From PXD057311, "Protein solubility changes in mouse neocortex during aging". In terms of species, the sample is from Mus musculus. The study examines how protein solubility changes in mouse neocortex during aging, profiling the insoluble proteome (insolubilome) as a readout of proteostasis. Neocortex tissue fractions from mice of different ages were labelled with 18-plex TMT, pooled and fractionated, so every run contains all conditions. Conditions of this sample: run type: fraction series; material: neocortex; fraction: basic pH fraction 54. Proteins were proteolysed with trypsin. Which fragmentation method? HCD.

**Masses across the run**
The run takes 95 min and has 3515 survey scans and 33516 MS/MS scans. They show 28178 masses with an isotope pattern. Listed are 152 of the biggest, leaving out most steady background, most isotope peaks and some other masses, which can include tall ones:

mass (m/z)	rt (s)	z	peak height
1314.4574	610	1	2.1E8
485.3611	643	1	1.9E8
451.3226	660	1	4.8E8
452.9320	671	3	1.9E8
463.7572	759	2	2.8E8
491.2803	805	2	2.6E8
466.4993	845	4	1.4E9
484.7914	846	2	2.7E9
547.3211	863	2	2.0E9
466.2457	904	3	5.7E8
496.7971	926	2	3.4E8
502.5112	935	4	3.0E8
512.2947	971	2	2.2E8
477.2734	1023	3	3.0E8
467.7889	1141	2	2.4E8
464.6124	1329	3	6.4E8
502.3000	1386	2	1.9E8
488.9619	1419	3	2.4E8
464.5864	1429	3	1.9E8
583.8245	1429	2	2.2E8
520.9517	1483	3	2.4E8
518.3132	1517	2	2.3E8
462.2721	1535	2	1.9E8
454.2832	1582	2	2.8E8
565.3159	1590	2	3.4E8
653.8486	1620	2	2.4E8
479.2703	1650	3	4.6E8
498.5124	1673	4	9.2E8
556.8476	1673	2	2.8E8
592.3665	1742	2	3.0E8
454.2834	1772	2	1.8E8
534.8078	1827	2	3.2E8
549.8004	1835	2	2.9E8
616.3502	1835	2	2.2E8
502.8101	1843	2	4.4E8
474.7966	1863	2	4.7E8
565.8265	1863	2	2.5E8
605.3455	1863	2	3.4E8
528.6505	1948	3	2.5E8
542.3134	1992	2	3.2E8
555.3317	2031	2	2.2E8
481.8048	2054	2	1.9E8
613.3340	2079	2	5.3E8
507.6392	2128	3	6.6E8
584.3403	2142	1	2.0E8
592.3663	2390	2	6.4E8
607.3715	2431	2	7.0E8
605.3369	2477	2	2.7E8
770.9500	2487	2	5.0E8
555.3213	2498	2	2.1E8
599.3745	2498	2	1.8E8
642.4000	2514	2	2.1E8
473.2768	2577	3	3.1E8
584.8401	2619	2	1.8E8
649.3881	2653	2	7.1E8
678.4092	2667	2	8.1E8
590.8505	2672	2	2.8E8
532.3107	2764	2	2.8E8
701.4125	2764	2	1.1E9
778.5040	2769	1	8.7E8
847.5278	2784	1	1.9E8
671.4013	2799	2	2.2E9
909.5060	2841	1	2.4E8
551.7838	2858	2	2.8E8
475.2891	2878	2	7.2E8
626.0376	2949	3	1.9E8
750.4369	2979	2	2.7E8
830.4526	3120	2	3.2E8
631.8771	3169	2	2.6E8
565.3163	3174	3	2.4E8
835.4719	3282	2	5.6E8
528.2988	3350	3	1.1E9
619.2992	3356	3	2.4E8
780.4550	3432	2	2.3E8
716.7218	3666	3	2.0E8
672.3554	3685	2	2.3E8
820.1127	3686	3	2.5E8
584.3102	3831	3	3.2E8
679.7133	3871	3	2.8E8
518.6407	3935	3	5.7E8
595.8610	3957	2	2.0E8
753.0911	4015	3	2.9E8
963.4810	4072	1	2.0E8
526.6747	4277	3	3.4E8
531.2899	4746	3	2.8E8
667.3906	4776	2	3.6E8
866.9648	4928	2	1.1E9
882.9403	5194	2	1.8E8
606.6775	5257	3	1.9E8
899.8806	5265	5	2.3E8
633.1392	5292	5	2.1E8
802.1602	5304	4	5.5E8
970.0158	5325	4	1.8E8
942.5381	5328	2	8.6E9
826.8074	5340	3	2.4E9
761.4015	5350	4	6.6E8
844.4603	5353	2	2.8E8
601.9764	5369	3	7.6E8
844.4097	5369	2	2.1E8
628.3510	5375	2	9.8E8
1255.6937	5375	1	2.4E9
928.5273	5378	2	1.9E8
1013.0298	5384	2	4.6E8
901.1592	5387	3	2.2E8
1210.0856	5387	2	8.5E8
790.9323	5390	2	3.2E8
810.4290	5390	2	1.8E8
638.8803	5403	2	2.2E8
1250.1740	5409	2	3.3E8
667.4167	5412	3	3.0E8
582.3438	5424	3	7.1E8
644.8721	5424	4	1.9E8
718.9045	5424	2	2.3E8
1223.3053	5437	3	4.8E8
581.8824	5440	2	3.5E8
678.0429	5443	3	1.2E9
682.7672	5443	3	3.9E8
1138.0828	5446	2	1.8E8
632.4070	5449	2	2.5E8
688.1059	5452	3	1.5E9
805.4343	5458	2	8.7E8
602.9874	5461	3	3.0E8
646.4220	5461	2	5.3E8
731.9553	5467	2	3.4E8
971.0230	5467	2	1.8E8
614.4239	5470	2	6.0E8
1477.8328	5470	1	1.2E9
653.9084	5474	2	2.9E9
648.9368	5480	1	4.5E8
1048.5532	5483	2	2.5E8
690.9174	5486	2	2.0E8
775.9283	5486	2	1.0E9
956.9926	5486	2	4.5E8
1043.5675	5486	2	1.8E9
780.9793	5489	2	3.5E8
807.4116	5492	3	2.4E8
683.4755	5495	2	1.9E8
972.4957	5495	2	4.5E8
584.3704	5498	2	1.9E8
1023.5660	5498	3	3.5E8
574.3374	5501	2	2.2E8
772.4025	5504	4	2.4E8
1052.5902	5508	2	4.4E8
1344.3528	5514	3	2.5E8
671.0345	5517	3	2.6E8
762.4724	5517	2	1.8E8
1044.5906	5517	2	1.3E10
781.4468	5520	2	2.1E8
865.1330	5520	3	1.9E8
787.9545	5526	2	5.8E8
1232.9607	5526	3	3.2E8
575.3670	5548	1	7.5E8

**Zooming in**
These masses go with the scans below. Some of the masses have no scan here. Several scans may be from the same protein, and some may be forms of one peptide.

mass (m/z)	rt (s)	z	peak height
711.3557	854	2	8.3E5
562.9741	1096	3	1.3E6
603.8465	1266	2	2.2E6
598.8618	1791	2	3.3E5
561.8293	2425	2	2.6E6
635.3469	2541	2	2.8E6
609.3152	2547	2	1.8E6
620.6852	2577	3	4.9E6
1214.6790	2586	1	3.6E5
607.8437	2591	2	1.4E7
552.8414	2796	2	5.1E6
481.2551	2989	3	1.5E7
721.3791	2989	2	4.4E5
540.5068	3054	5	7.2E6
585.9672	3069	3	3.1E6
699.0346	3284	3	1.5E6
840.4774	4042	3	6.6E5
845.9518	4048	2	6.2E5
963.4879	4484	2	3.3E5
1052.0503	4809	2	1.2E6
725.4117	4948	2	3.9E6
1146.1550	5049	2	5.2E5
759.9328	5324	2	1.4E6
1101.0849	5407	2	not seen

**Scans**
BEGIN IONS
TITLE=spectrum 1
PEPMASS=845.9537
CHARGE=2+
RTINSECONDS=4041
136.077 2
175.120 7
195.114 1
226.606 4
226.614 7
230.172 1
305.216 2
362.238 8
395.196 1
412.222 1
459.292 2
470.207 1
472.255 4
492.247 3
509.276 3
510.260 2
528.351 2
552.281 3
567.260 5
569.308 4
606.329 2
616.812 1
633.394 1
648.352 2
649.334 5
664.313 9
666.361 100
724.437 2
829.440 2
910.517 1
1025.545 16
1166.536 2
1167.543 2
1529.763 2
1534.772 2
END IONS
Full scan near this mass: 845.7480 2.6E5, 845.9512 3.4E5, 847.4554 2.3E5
Peaks accounted for: 175.120: y1, 472.255: y4, 569.308: y5, 666.361: y6, 616.812: y11 2+, 362.238: b1, 459.292: b2, 724.437: b5, 910.517: b6, 1025.545: b7, 552.281: y5-NH3, 648.352: y6-H2O, 649.334: y6-NH3, 528.351: a3, 195.114: internal-PP, 395.196: internal-PPAE, 470.207: internal-PAWD, 492.247: internal-PPPAE, 567.260: internal-PPAWD, 664.313: internal-PPPAWD, 305.216: tag ion
Peptide: (+304.21)-GPPPAWDPPPAER - secure
From: Ras-interacting protein 1 (Rasip1, Q3U0S6)

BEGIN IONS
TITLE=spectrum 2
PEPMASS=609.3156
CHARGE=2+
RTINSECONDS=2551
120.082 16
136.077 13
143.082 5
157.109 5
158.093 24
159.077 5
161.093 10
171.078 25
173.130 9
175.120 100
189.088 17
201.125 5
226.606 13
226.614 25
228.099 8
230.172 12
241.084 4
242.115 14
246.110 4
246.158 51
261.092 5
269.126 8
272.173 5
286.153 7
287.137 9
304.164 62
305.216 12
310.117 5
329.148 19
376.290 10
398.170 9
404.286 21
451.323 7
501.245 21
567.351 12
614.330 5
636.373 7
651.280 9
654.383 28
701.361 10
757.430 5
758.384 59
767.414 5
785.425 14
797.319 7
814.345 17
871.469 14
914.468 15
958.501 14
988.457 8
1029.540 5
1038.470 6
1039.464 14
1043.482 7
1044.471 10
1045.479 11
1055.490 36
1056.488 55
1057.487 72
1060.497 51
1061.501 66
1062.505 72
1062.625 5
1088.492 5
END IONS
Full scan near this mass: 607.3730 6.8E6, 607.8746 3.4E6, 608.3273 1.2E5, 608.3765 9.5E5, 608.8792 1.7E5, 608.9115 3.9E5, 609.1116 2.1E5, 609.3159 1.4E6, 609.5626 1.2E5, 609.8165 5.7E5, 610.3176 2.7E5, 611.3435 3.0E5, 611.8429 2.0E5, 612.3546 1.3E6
Peaks accounted for: 175.120: y1, 304.164: y2, 651.280: y5, 814.345: y6, 404.286: b1, 567.351: b2, 654.383: b3, 785.425: b4, 914.468: b5, 157.109: y1-H2O, 158.093: y1-NH3, 286.153: y2-H2O, 287.137: y2-NH3, 797.319: y6-NH3, 636.373: b3-H2O, 767.414: b4-H2O, 376.290: a1, 757.430: a4, 136.077: immonium Y, 305.216: tag ion
Peptide: (+304.21)-VYSMEER - secure
From: Mitofusin-1 (Mfn1, Q811U4)

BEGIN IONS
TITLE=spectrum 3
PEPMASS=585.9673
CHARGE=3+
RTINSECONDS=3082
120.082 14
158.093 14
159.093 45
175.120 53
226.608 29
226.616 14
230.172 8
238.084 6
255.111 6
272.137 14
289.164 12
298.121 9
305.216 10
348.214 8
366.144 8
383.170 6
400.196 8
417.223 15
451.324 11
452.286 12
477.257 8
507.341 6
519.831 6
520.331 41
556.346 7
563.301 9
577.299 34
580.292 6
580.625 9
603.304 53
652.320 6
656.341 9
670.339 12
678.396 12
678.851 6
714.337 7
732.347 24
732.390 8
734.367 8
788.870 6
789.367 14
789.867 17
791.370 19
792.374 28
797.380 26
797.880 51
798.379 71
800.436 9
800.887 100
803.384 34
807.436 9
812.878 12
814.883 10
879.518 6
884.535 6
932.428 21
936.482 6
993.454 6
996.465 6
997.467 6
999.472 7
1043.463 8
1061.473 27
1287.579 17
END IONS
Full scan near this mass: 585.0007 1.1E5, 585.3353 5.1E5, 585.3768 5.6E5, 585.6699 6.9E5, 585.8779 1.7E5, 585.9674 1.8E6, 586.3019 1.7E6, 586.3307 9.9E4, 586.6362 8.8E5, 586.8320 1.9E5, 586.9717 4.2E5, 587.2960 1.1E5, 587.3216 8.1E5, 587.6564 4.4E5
Peaks accounted for: 175.120: y1, 289.164: y2, 417.223: y3, 603.304: y4, 732.347: y5, 803.384: y6, 932.428: y7, 1061.473: y8, 452.286: b1, 348.214: b3 2+, 477.257: b5 2+, 577.299: b7 2+, 670.339: b8 2+, 734.367: b9 2+, 158.093: y1-NH3, 272.137: y2-NH3, 400.196: y3-NH3, 714.337: y5-H2O, 1043.463: y8-H2O, 1287.579: y10-NH3, 678.396: b3-NH3, 807.436: b4-NH3, 936.482: b5-NH3, 580.292: parent-NH3 3+, 120.082: immonium F, 159.093: immonium W, 305.216: tag ion, 580.625: parent-NH3 3+ isotope
Peptide: (+304.21)-FSREEAEWQNR - secure
From: E3 ubiquitin-protein ligase LRSAM1 (Lrsam1, Q80ZI6)

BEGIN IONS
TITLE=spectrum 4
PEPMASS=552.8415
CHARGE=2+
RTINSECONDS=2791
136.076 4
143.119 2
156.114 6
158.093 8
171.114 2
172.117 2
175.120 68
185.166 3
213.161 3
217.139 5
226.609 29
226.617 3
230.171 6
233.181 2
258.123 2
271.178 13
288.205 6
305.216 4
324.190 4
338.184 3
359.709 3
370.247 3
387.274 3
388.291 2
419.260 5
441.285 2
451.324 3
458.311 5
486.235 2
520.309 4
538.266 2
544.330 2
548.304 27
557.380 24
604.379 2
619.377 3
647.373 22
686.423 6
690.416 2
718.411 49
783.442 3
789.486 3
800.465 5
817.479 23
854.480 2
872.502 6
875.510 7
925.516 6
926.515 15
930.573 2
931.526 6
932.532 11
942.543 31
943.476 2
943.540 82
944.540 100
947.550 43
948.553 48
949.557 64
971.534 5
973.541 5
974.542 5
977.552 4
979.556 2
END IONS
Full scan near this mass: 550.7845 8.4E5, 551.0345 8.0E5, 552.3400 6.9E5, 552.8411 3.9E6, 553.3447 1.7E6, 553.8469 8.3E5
Peaks accounted for: 175.120: y1, 288.205: y2, 387.274: y3, 458.311: y4, 557.380: y5, 686.423: y6, 419.260: b1, 548.304: b2, 647.373: b3, 718.411: b4, 817.479: b5, 930.573: b6, 158.093: y1-NH3, 271.178: y2-NH3, 370.247: y3-NH3, 441.285: y4-NH3, 520.309: a2, 619.377: a3, 690.416: a4, 789.486: a5, 544.330: parent-NH3 2+, 305.216: tag ion
Peptide: (+304.21)-NEVAVLR - secure
From: RAF proto-oncogene serine/threonine-protein kinase (Raf1, Q99N57)

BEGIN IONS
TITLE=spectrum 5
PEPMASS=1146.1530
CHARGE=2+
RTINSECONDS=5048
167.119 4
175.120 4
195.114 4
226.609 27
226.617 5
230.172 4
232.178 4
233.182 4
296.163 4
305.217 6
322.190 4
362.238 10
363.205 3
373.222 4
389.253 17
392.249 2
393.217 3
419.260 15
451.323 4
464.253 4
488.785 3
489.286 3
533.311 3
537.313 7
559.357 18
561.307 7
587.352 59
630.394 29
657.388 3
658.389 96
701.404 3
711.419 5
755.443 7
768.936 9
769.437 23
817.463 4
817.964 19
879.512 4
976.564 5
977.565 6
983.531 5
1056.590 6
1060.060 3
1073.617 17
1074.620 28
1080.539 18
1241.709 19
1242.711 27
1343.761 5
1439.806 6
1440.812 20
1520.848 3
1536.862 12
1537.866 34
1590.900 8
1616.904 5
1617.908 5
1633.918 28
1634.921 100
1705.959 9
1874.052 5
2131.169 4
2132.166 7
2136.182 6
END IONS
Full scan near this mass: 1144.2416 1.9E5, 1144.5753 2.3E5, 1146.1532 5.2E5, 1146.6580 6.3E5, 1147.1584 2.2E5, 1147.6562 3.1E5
Peaks accounted for: 175.120: y1, 373.222: y3, 711.419: y7, 879.512: y9, 976.564: y10, 1073.617: y11, 537.313: y11 2+, 1241.709: y13, 1439.806: y15, 1536.862: y16, 768.936: y16 2+, 1633.918: y17, 817.463: y17 2+, 362.238: b1, 419.260: b2, 587.352: b4, 658.389: b5, 755.443: b6, 1056.590: y11-NH3, 1616.904: y17-NH3, 559.357: a4, 630.394: a5, 296.163: internal-PPT, 363.205: internal-APPP, 393.217: internal-PPPT, 464.253: internal-PPTPA, 533.311: internal-PPAPVA, 561.307: internal-PPPTPA, 305.217: tag ion, 977.565: y10 isotope, 1242.711: y13 isotope, 1617.908: y17-NH3 isotope
Peptide: (+304.21)-GGPAAPPPTPAPPPAPVAAPTR - secure
From: Sterile alpha motif domain-containing protein 1 (Samd1, D3YXK1)

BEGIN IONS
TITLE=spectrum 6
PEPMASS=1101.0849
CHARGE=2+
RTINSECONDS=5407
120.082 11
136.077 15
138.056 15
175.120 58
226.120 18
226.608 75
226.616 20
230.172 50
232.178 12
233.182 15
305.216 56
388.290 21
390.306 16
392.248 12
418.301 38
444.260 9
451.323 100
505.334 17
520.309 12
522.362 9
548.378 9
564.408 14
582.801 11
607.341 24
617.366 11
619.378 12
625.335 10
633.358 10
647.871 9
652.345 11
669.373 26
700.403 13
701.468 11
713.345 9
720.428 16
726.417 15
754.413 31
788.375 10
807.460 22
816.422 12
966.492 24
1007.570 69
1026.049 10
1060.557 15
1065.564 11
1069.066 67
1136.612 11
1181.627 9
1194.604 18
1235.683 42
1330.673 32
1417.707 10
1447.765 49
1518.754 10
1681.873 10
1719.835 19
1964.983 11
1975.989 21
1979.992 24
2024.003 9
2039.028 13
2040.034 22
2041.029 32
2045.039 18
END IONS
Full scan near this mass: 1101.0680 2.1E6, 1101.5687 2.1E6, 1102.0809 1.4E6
Peaks accounted for: 175.120: y1, 444.260: y4, 669.373: y6, 1007.570: y9, 1136.612: y10, 1235.683: y11, 1447.765: y13, 1681.873: y15, 392.248: b1, 520.309: b2, 607.341: b3, 754.413: b4, 966.492: b6, 1065.564: b7, 1194.604: b8, 652.345: y6-NH3, 726.417: a4, 120.082: immonium F, 305.216: tag ion
Peptide: (+304.21)-SQSFPDVEPQLPQAPTR - secure
From: Tensin-1 (Tns1, E9Q0S6)

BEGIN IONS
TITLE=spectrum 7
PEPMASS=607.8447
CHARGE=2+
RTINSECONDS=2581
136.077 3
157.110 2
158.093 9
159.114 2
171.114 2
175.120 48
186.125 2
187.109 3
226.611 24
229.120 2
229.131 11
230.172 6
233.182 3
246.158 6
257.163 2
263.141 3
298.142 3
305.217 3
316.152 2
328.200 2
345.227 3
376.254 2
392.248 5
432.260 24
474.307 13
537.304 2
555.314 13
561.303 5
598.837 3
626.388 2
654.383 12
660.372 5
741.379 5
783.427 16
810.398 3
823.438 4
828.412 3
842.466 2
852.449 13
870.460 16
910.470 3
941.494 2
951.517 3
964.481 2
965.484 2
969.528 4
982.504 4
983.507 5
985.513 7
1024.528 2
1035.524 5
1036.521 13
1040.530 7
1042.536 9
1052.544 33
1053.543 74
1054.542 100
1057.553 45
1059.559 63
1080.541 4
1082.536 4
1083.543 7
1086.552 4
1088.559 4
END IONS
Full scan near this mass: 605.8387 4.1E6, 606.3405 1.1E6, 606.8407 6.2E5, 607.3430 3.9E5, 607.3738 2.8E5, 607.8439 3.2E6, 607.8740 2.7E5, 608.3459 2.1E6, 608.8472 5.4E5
Peaks accounted for: 175.120: y1, 246.158: y2, 345.227: y3, 432.260: y4, 561.303: y5, 660.372: y6, 823.438: y7, 392.248: b1, 555.314: b2, 654.383: b3, 783.427: b4, 870.460: b5, 969.528: b6, 157.110: y1-H2O, 158.093: y1-NH3, 229.131: y2-NH3, 328.200: y3-NH3, 537.304: b2-H2O, 852.449: b5-H2O, 951.517: b6-H2O, 626.388: a3, 842.466: a5, 598.837: parent-H2O 2+, 298.142: internal-VES-H2O, 316.152: internal-VES, 136.077: immonium Y, 305.217: tag ion
Peptide: (+304.21)-SYVESVAR - secure
From: Tensin-1 (Tns1, E9Q0S6)

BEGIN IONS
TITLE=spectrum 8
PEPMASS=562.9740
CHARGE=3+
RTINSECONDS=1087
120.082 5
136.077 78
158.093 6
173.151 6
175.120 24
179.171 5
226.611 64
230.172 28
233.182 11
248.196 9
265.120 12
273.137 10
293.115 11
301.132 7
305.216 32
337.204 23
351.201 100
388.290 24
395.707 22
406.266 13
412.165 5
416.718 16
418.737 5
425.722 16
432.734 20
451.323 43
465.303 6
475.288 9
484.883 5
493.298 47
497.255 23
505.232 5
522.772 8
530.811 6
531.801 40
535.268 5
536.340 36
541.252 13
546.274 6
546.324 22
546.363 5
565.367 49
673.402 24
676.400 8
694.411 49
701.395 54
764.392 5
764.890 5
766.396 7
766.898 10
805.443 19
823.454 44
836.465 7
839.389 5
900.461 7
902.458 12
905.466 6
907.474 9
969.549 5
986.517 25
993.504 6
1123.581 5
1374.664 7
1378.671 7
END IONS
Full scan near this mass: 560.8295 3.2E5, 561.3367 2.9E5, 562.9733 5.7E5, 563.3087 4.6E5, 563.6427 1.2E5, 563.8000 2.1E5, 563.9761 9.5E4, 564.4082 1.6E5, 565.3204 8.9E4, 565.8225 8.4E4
Peaks accounted for: 451.323: y1, 565.367: y2, 694.411: y3, 823.454: y4, 986.517: y5, 1123.581: y6, 406.266: b1, 493.298: b2, 701.395: b4, 351.201: b4 2+, 432.734: b5 2+, 993.504: b6, 497.255: b6 2+, 676.400: y3-H2O, 805.443: y4-H2O, 475.288: b2-H2O, 546.324: b3-H2O, 465.303: a2, 536.340: a3, 673.402: a4, 265.120: internal-YE-CO, 273.137: internal-HY-CO, 293.115: internal-YE, 301.132: internal-HY, 136.077: immonium Y, 305.216: tag ion
Peptide: (+304.21)-TSAHYEENK(+304.21) - secure
From: Cytoplasmic FMR1-interacting protein 2 (Cyfip2, Q5SQX6) (or a close relative)

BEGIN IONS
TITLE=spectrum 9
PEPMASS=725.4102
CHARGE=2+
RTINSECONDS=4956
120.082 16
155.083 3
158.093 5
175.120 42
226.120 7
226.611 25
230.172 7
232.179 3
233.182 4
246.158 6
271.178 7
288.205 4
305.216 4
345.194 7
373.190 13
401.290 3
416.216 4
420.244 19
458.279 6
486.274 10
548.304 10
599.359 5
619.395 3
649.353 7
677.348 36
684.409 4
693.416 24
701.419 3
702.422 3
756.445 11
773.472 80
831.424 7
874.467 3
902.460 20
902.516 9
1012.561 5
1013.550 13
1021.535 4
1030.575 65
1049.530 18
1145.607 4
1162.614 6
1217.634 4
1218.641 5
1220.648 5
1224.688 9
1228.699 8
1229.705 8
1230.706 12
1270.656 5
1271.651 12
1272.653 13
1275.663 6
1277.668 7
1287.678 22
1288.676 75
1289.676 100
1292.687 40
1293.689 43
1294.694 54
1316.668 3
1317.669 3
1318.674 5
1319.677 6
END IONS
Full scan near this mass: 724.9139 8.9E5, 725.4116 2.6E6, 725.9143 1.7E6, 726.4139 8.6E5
Peaks accounted for: 175.120: y1, 288.205: y2, 401.290: y3, 619.395: y5, 773.472: y7, 902.516: y8, 1030.575: y9, 420.244: b1, 548.304: b2, 677.348: b3, 831.424: b5, 902.460: b6, 1049.530: b7, 1162.614: b8, 158.093: y1-NH3, 271.178: y2-NH3, 756.445: y7-NH3, 1012.561: y9-H2O, 1013.550: y9-NH3, 649.353: a3, 874.467: a6, 1021.535: a7, 226.120: internal-PGA, 373.190: internal-PGAF, 486.274: internal-PGAFI, 599.359: internal-PGAFII, 120.082: immonium F, 305.216: tag ion
Peptide: (+304.21)-DQEPGAFIIR - secure
From: Tensin-1 (Tns1, E9Q0S6)

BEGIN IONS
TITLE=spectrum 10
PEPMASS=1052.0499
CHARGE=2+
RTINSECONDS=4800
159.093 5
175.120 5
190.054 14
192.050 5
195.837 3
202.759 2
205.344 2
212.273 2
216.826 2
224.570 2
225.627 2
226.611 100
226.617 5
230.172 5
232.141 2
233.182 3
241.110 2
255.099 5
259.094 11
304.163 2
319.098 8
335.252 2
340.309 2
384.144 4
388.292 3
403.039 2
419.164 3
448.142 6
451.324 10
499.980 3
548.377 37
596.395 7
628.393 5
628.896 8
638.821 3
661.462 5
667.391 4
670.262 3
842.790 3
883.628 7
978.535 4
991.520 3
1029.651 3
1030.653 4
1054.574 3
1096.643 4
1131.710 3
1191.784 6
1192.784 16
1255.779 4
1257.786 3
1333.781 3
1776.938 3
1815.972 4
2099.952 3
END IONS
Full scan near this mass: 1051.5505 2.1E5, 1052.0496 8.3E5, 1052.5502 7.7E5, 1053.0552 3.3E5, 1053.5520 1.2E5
Peaks accounted for: 451.324: y1, 883.628: y2, 1255.779: y5, 628.393: y5 2+, 190.054: b1, 319.098: b2, 448.142: b3, 1191.784: y5-CH4SO, 596.395: y5-CH4SO 2+, 255.099: b2-CH4SO, 384.144: b3-CH4SO, 159.093: immonium W
Peptide: (+42.01)-M(+15.99)EEWDVPQM(+15.99)K(+304.21)K(+304.21) - secure
From: Guanine nucleotide-binding protein G(I)/G(S)/G(O) subunit gamma-13 (Gng13, Q9JMF3)

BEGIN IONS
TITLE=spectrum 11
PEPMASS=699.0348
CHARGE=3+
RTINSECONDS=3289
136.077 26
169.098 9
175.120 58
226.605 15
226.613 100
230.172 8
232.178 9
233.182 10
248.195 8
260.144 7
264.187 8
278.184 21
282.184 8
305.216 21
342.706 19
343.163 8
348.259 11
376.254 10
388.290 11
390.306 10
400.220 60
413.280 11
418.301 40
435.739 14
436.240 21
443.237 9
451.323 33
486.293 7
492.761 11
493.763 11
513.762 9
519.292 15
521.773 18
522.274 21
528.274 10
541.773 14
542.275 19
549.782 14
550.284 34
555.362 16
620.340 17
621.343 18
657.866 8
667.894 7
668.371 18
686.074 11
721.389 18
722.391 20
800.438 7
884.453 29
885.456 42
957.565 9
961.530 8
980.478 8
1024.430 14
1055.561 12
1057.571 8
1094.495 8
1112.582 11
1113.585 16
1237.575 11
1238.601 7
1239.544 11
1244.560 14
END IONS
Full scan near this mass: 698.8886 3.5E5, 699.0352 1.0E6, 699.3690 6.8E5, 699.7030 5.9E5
Peaks accounted for: 175.120: y1, 519.292: y5, 620.340: y6, 721.389: y7, 884.453: y8, 418.301: b1, 555.362: b2, 278.184: b2 2+, 342.706: b3 2+, 400.220: b4 2+, 435.739: b5 2+, 492.761: b6 2+, 549.782: b8 2+, 390.306: a1, 136.077: immonium Y, 305.216: tag ion
Peptide: (+304.21)-IHEDANGGIYTTGVTSR - secure
From: Kinesin-like protein KIF21B (Kif21b, Q9QXL1)

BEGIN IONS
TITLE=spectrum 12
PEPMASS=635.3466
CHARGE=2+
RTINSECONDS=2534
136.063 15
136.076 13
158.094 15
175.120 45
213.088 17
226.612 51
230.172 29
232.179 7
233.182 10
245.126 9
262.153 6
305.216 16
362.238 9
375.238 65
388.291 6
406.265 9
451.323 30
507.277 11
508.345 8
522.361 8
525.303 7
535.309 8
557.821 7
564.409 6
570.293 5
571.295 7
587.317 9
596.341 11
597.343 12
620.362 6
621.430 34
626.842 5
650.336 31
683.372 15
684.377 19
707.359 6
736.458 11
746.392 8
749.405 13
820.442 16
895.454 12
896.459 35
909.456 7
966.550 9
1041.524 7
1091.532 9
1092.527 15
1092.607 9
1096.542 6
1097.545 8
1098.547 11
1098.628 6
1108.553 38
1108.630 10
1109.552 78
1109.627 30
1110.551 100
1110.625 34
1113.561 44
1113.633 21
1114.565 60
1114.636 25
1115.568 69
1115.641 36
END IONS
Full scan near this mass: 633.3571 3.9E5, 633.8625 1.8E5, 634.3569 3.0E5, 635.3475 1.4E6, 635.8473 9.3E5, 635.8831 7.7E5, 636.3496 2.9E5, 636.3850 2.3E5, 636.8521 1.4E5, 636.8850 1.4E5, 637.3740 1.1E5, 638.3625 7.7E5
Peaks accounted for: 175.120: y1, 262.153: y2, 375.238: y3, 587.317: y5, 362.238: b1, 525.303: b2, 596.341: b3, 683.372: b4, 895.454: b6, 158.094: y1-NH3, 245.126: y2-NH3, 570.293: y5-NH3, 136.076: immonium Y, 305.216: tag ion
Peptide: (+304.21)-GYASPDLSR - secure
From: RAF proto-oncogene serine/threonine-protein kinase (Raf1, Q99N57)

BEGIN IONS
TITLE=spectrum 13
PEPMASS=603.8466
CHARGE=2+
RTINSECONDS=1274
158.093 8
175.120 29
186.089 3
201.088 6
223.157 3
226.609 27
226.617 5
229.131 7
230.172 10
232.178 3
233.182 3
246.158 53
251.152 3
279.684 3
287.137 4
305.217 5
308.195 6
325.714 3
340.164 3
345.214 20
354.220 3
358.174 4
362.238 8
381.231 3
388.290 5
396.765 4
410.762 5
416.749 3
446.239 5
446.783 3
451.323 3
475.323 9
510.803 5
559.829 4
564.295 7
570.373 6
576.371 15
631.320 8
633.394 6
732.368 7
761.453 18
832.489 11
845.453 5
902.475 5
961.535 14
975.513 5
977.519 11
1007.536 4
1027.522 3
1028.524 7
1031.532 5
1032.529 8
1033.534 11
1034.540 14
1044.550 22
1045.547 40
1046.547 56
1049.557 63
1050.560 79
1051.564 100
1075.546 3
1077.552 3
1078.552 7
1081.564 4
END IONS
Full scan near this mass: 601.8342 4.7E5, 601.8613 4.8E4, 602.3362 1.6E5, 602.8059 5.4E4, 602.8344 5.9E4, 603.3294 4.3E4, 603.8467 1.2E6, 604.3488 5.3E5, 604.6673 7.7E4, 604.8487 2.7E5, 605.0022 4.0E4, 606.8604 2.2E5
Peaks accounted for: 175.120: y1, 246.158: y2, 446.239: y4, 631.320: y6, 732.368: y7, 845.453: y8, 362.238: b1, 475.323: b2, 576.371: b3, 633.394: b4, 761.453: b5, 832.489: b6, 961.535: b7, 158.093: y1-NH3, 229.131: y2-NH3, 358.174: y3-NH3, 287.137: internal-TGQ, 305.217: tag ion
Peptide: (+304.21)-GLTGQAEAR - secure
From: Ubiquitin thioesterase OTU1 (Yod1, Q8CB27)

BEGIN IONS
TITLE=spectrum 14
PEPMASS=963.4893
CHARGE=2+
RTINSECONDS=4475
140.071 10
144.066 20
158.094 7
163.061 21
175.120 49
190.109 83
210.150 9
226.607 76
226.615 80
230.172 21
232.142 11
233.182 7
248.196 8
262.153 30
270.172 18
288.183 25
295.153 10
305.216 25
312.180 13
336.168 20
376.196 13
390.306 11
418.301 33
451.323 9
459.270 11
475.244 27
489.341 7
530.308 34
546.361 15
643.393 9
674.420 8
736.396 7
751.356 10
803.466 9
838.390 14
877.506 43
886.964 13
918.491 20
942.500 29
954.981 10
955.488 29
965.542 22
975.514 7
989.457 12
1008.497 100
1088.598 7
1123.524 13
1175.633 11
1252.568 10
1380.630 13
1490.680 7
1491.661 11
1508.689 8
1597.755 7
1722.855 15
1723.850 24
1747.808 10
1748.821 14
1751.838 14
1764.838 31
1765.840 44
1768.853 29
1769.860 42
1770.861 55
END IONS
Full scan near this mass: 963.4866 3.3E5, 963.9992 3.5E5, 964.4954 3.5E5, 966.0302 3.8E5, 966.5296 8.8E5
Peaks accounted for: 175.120: y1, 312.180: y2, 475.244: y3, 751.356: y5, 838.390: y6, 1008.497: y8, 1123.524: y9, 1252.568: y10, 1380.630: y11, 1508.689: y12, 418.301: b1, 546.361: b2, 674.420: b3, 803.466: b4, 918.491: b5, 975.514: b6, 1088.598: b7, 1175.633: b8, 158.094: y1-NH3, 295.153: y2-NH3, 1490.680: y12-H2O, 1491.661: y12-NH3, 390.306: a1, 954.981: parent-NH3 2+, 305.216: tag ion
Peptide: (+304.21)-LQQEDGISFEYHR - probable
From: Carboxypeptidase E (Cpe, Q00493)

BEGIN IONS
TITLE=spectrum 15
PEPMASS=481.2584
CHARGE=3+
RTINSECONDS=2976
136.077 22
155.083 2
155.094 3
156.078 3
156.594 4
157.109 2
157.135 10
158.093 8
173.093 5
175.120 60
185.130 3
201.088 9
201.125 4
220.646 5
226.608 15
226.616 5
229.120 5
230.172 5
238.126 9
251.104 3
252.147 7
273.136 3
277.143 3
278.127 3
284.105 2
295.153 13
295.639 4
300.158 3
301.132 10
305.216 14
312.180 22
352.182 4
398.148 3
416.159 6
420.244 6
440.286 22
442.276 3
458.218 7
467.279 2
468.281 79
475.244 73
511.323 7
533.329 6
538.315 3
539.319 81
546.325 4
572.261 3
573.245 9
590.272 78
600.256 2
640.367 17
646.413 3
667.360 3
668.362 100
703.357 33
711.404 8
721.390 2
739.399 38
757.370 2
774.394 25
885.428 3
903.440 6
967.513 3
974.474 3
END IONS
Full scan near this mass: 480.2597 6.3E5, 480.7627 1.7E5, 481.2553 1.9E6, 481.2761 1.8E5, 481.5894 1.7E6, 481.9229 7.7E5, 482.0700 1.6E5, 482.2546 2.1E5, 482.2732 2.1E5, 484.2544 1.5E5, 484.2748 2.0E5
Peaks accounted for: 175.120: y1, 312.180: y2, 156.594: y2 2+, 475.244: y3, 238.126: y3 2+, 590.272: y4, 295.639: y4 2+, 703.357: y5, 352.182: y5 2+, 774.394: y6, 903.440: y7, 974.474: y8, 468.281: b1, 539.319: b2, 668.362: b3, 739.399: b4, 967.513: b6, 157.109: y1-H2O, 158.093: y1-NH3, 295.153: y2-NH3, 458.218: y3-NH3, 572.261: y4-H2O, 573.245: y4-NH3, 757.370: y6-NH3, 885.428: y7-H2O, 721.390: b4-H2O, 440.286: a1, 511.323: a2, 640.367: a3, 711.404: a4, 157.135: internal-AL-CO, 173.093: internal-AE-CO, 185.130: internal-AL, 201.088: internal-AE, 201.125: internal-LD-CO, 229.120: internal-LD, 273.136: internal-YH-CO, 300.158: internal-ALD, 301.132: internal-YH, 416.159: internal-DYH, 136.077: immonium Y, 305.216: tag ion
Peptide: (+304.21)-YAEALDYHR - probable
From: Cell division cycle protein 16 homolog (Cdc16, Q8R349)

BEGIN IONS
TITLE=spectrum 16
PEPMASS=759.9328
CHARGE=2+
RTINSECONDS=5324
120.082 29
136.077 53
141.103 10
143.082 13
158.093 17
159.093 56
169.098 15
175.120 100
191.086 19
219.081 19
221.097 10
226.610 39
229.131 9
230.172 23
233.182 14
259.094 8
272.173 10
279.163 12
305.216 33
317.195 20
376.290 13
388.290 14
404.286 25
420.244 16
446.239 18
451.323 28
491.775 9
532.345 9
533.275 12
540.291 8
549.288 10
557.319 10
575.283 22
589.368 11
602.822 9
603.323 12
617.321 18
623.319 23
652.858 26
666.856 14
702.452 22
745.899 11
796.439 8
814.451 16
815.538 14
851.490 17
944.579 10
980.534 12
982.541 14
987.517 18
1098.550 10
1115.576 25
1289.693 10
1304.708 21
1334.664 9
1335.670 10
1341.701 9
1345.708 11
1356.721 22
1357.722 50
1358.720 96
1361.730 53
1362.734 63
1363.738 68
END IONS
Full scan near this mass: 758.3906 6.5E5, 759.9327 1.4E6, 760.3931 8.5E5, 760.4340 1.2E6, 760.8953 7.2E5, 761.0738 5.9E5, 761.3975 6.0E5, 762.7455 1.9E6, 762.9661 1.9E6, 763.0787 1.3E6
Peaks accounted for: 175.120: y1, 317.195: y3, 446.239: y4, 575.283: y5, 987.517: y9, 1115.576: y10, 404.286: b1, 532.345: b2, 589.368: b3, 702.452: b4, 815.538: b5, 944.579: b6, 158.093: y1-NH3, 229.131: y2-NH3, 1098.550: y10-NH3, 549.288: y10-H2O 2+, 376.290: a1, 305.216: tag ion
Peptide: (+304.21)-VQGLLEEEAAR - secure
From: Sterile alpha motif domain-containing protein 1 (Samd1, D3YXK1)

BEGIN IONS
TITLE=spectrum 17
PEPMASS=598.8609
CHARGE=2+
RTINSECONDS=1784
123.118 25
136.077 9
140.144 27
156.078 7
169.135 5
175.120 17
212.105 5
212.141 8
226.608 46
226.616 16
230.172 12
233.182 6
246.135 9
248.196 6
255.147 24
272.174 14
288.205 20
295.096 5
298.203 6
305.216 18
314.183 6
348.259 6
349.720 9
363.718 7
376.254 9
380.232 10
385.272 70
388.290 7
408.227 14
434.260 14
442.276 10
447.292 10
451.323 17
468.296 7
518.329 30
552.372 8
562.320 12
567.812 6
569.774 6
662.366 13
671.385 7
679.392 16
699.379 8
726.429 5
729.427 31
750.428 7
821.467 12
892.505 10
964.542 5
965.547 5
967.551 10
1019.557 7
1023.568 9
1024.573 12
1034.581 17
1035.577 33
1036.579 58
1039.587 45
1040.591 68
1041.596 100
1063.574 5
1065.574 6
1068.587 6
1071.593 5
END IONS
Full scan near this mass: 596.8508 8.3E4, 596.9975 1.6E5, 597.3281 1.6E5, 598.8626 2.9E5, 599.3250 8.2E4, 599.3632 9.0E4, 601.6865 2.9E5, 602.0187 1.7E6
Peaks accounted for: 175.120: y1, 272.174: y2, 468.296: y4, 679.392: y7, 750.428: y8, 821.467: y9, 376.254: b1, 447.292: b2, 518.329: b3, 729.427: b6, 255.147: y2-NH3, 662.366: y7-NH3, 348.259: a1, 305.216: tag ion
Peptide: (+304.21)-AAAPGGPVPR - secure
From: Sortilin (Sort1, Q6PHU5)

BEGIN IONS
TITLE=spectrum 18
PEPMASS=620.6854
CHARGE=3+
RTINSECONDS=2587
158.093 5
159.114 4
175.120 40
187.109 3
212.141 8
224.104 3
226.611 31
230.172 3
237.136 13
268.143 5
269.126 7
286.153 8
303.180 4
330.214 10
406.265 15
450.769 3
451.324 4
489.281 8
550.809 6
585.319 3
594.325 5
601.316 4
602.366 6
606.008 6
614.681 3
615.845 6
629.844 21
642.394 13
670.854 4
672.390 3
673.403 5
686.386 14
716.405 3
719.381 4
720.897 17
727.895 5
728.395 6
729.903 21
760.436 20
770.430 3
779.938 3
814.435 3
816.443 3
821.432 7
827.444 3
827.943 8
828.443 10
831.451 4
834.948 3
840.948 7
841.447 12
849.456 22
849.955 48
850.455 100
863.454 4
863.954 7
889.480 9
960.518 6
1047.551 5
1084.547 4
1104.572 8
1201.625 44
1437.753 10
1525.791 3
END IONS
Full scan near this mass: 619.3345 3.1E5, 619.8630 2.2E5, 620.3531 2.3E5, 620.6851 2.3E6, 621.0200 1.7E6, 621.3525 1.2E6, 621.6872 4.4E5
Peaks accounted for: 175.120: y1, 303.180: y2, 489.281: y4, 602.366: y5, 673.403: y6, 760.436: y7, 889.480: y8, 960.518: y9, 1047.551: y10, 1104.572: y11, 1201.625: y12, 601.316: y12 2+, 727.895: y14 2+, 406.265: b1, 330.214: b3 2+, 450.769: b6 2+, 550.809: b8 2+, 594.325: b9 2+, 629.844: b10 2+, 686.386: b11 2+, 729.903: b12 2+, 158.093: y1-NH3, 286.153: y2-NH3, 670.854: y13-NH3 2+, 1437.753: y14-NH3, 719.381: y14-NH3 2+, 642.394: b3-NH3, 585.319: b9-H2O 2+, 720.897: b12-H2O 2+, 770.430: b13-H2O 2+, 834.948: b14-NH3 2+, 614.681: parent-H2O 3+, 159.114: internal-SV-CO, 187.109: internal-SV, 728.395: y14 2+ isotope
Peptide: (+304.21)-TPRPGSAESALSVQR - secure
From: Palmitoyltransferase ZDHHC8 (Zdhhc8, Q5Y5T5)

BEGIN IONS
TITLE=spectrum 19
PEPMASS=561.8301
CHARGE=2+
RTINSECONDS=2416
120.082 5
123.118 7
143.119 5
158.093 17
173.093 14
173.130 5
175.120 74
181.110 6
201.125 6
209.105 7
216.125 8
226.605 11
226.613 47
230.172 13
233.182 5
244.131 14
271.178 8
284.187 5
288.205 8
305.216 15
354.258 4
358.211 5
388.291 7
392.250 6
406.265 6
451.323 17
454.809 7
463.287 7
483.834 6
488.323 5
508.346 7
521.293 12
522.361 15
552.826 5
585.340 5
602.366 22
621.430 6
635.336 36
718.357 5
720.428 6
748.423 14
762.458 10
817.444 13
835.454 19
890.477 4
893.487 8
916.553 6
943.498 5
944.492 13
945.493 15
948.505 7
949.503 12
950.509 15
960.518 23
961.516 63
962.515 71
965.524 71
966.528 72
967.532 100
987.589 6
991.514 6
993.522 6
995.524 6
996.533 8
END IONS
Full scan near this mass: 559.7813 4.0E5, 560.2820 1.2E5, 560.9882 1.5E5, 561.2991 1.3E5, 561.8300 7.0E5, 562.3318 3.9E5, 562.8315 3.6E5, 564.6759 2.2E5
Peaks accounted for: 175.120: y1, 288.205: y2, 488.323: y4, 602.366: y5, 392.250: b1, 521.293: b2, 635.336: b3, 748.423: b4, 835.454: b5, 158.093: y1-NH3, 271.178: y2-NH3, 358.211: y3-NH3, 585.340: y5-NH3, 817.444: b5-H2O, 720.428: a4, 552.826: parent-H2O 2+, 305.216: tag ion
Peptide: (+304.21)-SENLSLR - secure
From: Ras-interacting protein 1 (Rasip1, Q3U0S6)

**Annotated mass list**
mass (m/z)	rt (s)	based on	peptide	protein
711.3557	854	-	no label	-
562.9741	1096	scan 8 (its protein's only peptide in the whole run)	(+304.21)-TSAHYEENK(+304.21)	Cyfip2 (or a close relative) (rests on one peptide)
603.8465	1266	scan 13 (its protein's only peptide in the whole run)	(+304.21)-GLTGQAEAR	Yod1 (rests on one peptide)
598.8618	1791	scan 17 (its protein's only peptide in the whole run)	(+304.21)-AAAPGGPVPR	Sort1 (rests on one peptide)
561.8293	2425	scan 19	(+304.21)-SENLSLR	Rasip1
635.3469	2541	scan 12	(+304.21)-GYASPDLSR	Raf1
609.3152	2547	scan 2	(+304.21)-VYSMEER	Mfn1
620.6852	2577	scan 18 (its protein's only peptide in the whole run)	(+304.21)-TPRPGSAESALSVQR	Zdhhc8 (rests on one peptide)
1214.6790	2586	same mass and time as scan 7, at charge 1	(+304.21)-SYVESVAR	Tns1
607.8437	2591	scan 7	(+304.21)-SYVESVAR	Tns1
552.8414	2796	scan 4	(+304.21)-NEVAVLR	Raf1
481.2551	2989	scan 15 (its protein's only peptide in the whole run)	(+304.21)-YAEALDYHR	Cdc16 (rests on one peptide)
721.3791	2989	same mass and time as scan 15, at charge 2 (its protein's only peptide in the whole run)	(+304.21)-YAEALDYHR	Cdc16 (rests on one peptide)
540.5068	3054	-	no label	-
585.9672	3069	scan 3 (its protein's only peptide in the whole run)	(+304.21)-FSREEAEWQNR	Lrsam1 (rests on one peptide)
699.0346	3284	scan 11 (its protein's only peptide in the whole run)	(+304.21)-IHEDANGGIYTTGVTSR	Kif21b (rests on one peptide)
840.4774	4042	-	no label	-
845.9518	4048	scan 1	(+304.21)-GPPPAWDPPPAER	Rasip1
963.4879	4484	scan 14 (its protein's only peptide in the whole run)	(+304.21)-LQQEDGISFEYHR	Cpe (rests on one peptide)
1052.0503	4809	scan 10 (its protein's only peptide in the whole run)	(+42.01)-M(+15.99)EEWDVPQM(+15.99)K(+304.21)K(+304.21)	Gng13 (rests on one peptide)
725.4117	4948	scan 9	(+304.21)-DQEPGAFIIR	Tns1
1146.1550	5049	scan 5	(+304.21)-GGPAAPPPTPAPPPAPVAAPTR	Samd1
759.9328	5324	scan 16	(+304.21)-VQGLLEEEAAR	Samd1
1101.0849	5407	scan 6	(+304.21)-SQSFPDVEPQLPQAPTR	Tns1

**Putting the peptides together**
- Scans 1 and 19: 2 peptides of Ras-interacting protein 1 (Rasip1, Q3U0S6). These scans cover residues 312-318 and 878-890 of its 961 residues.
- Scans 4 and 12: 2 peptides of RAF proto-oncogene serine/threonine-protein kinase (Raf1, Q99N57). These scans cover residues 392-398 and 564-572 of its 648 residues.
- Scans 5 and 16: 2 peptides of Sterile alpha motif domain-containing protein 1 (Samd1, D3YXK1). These scans cover residues 117-138 and 254-264 of its 519 residues.
- Scans 6, 7 and 9: 3 peptides of Tensin-1 (Tns1, E9Q0S6). These scans cover residues 790-806, 1179-1186 and 1632-1641 of its 1888 residues.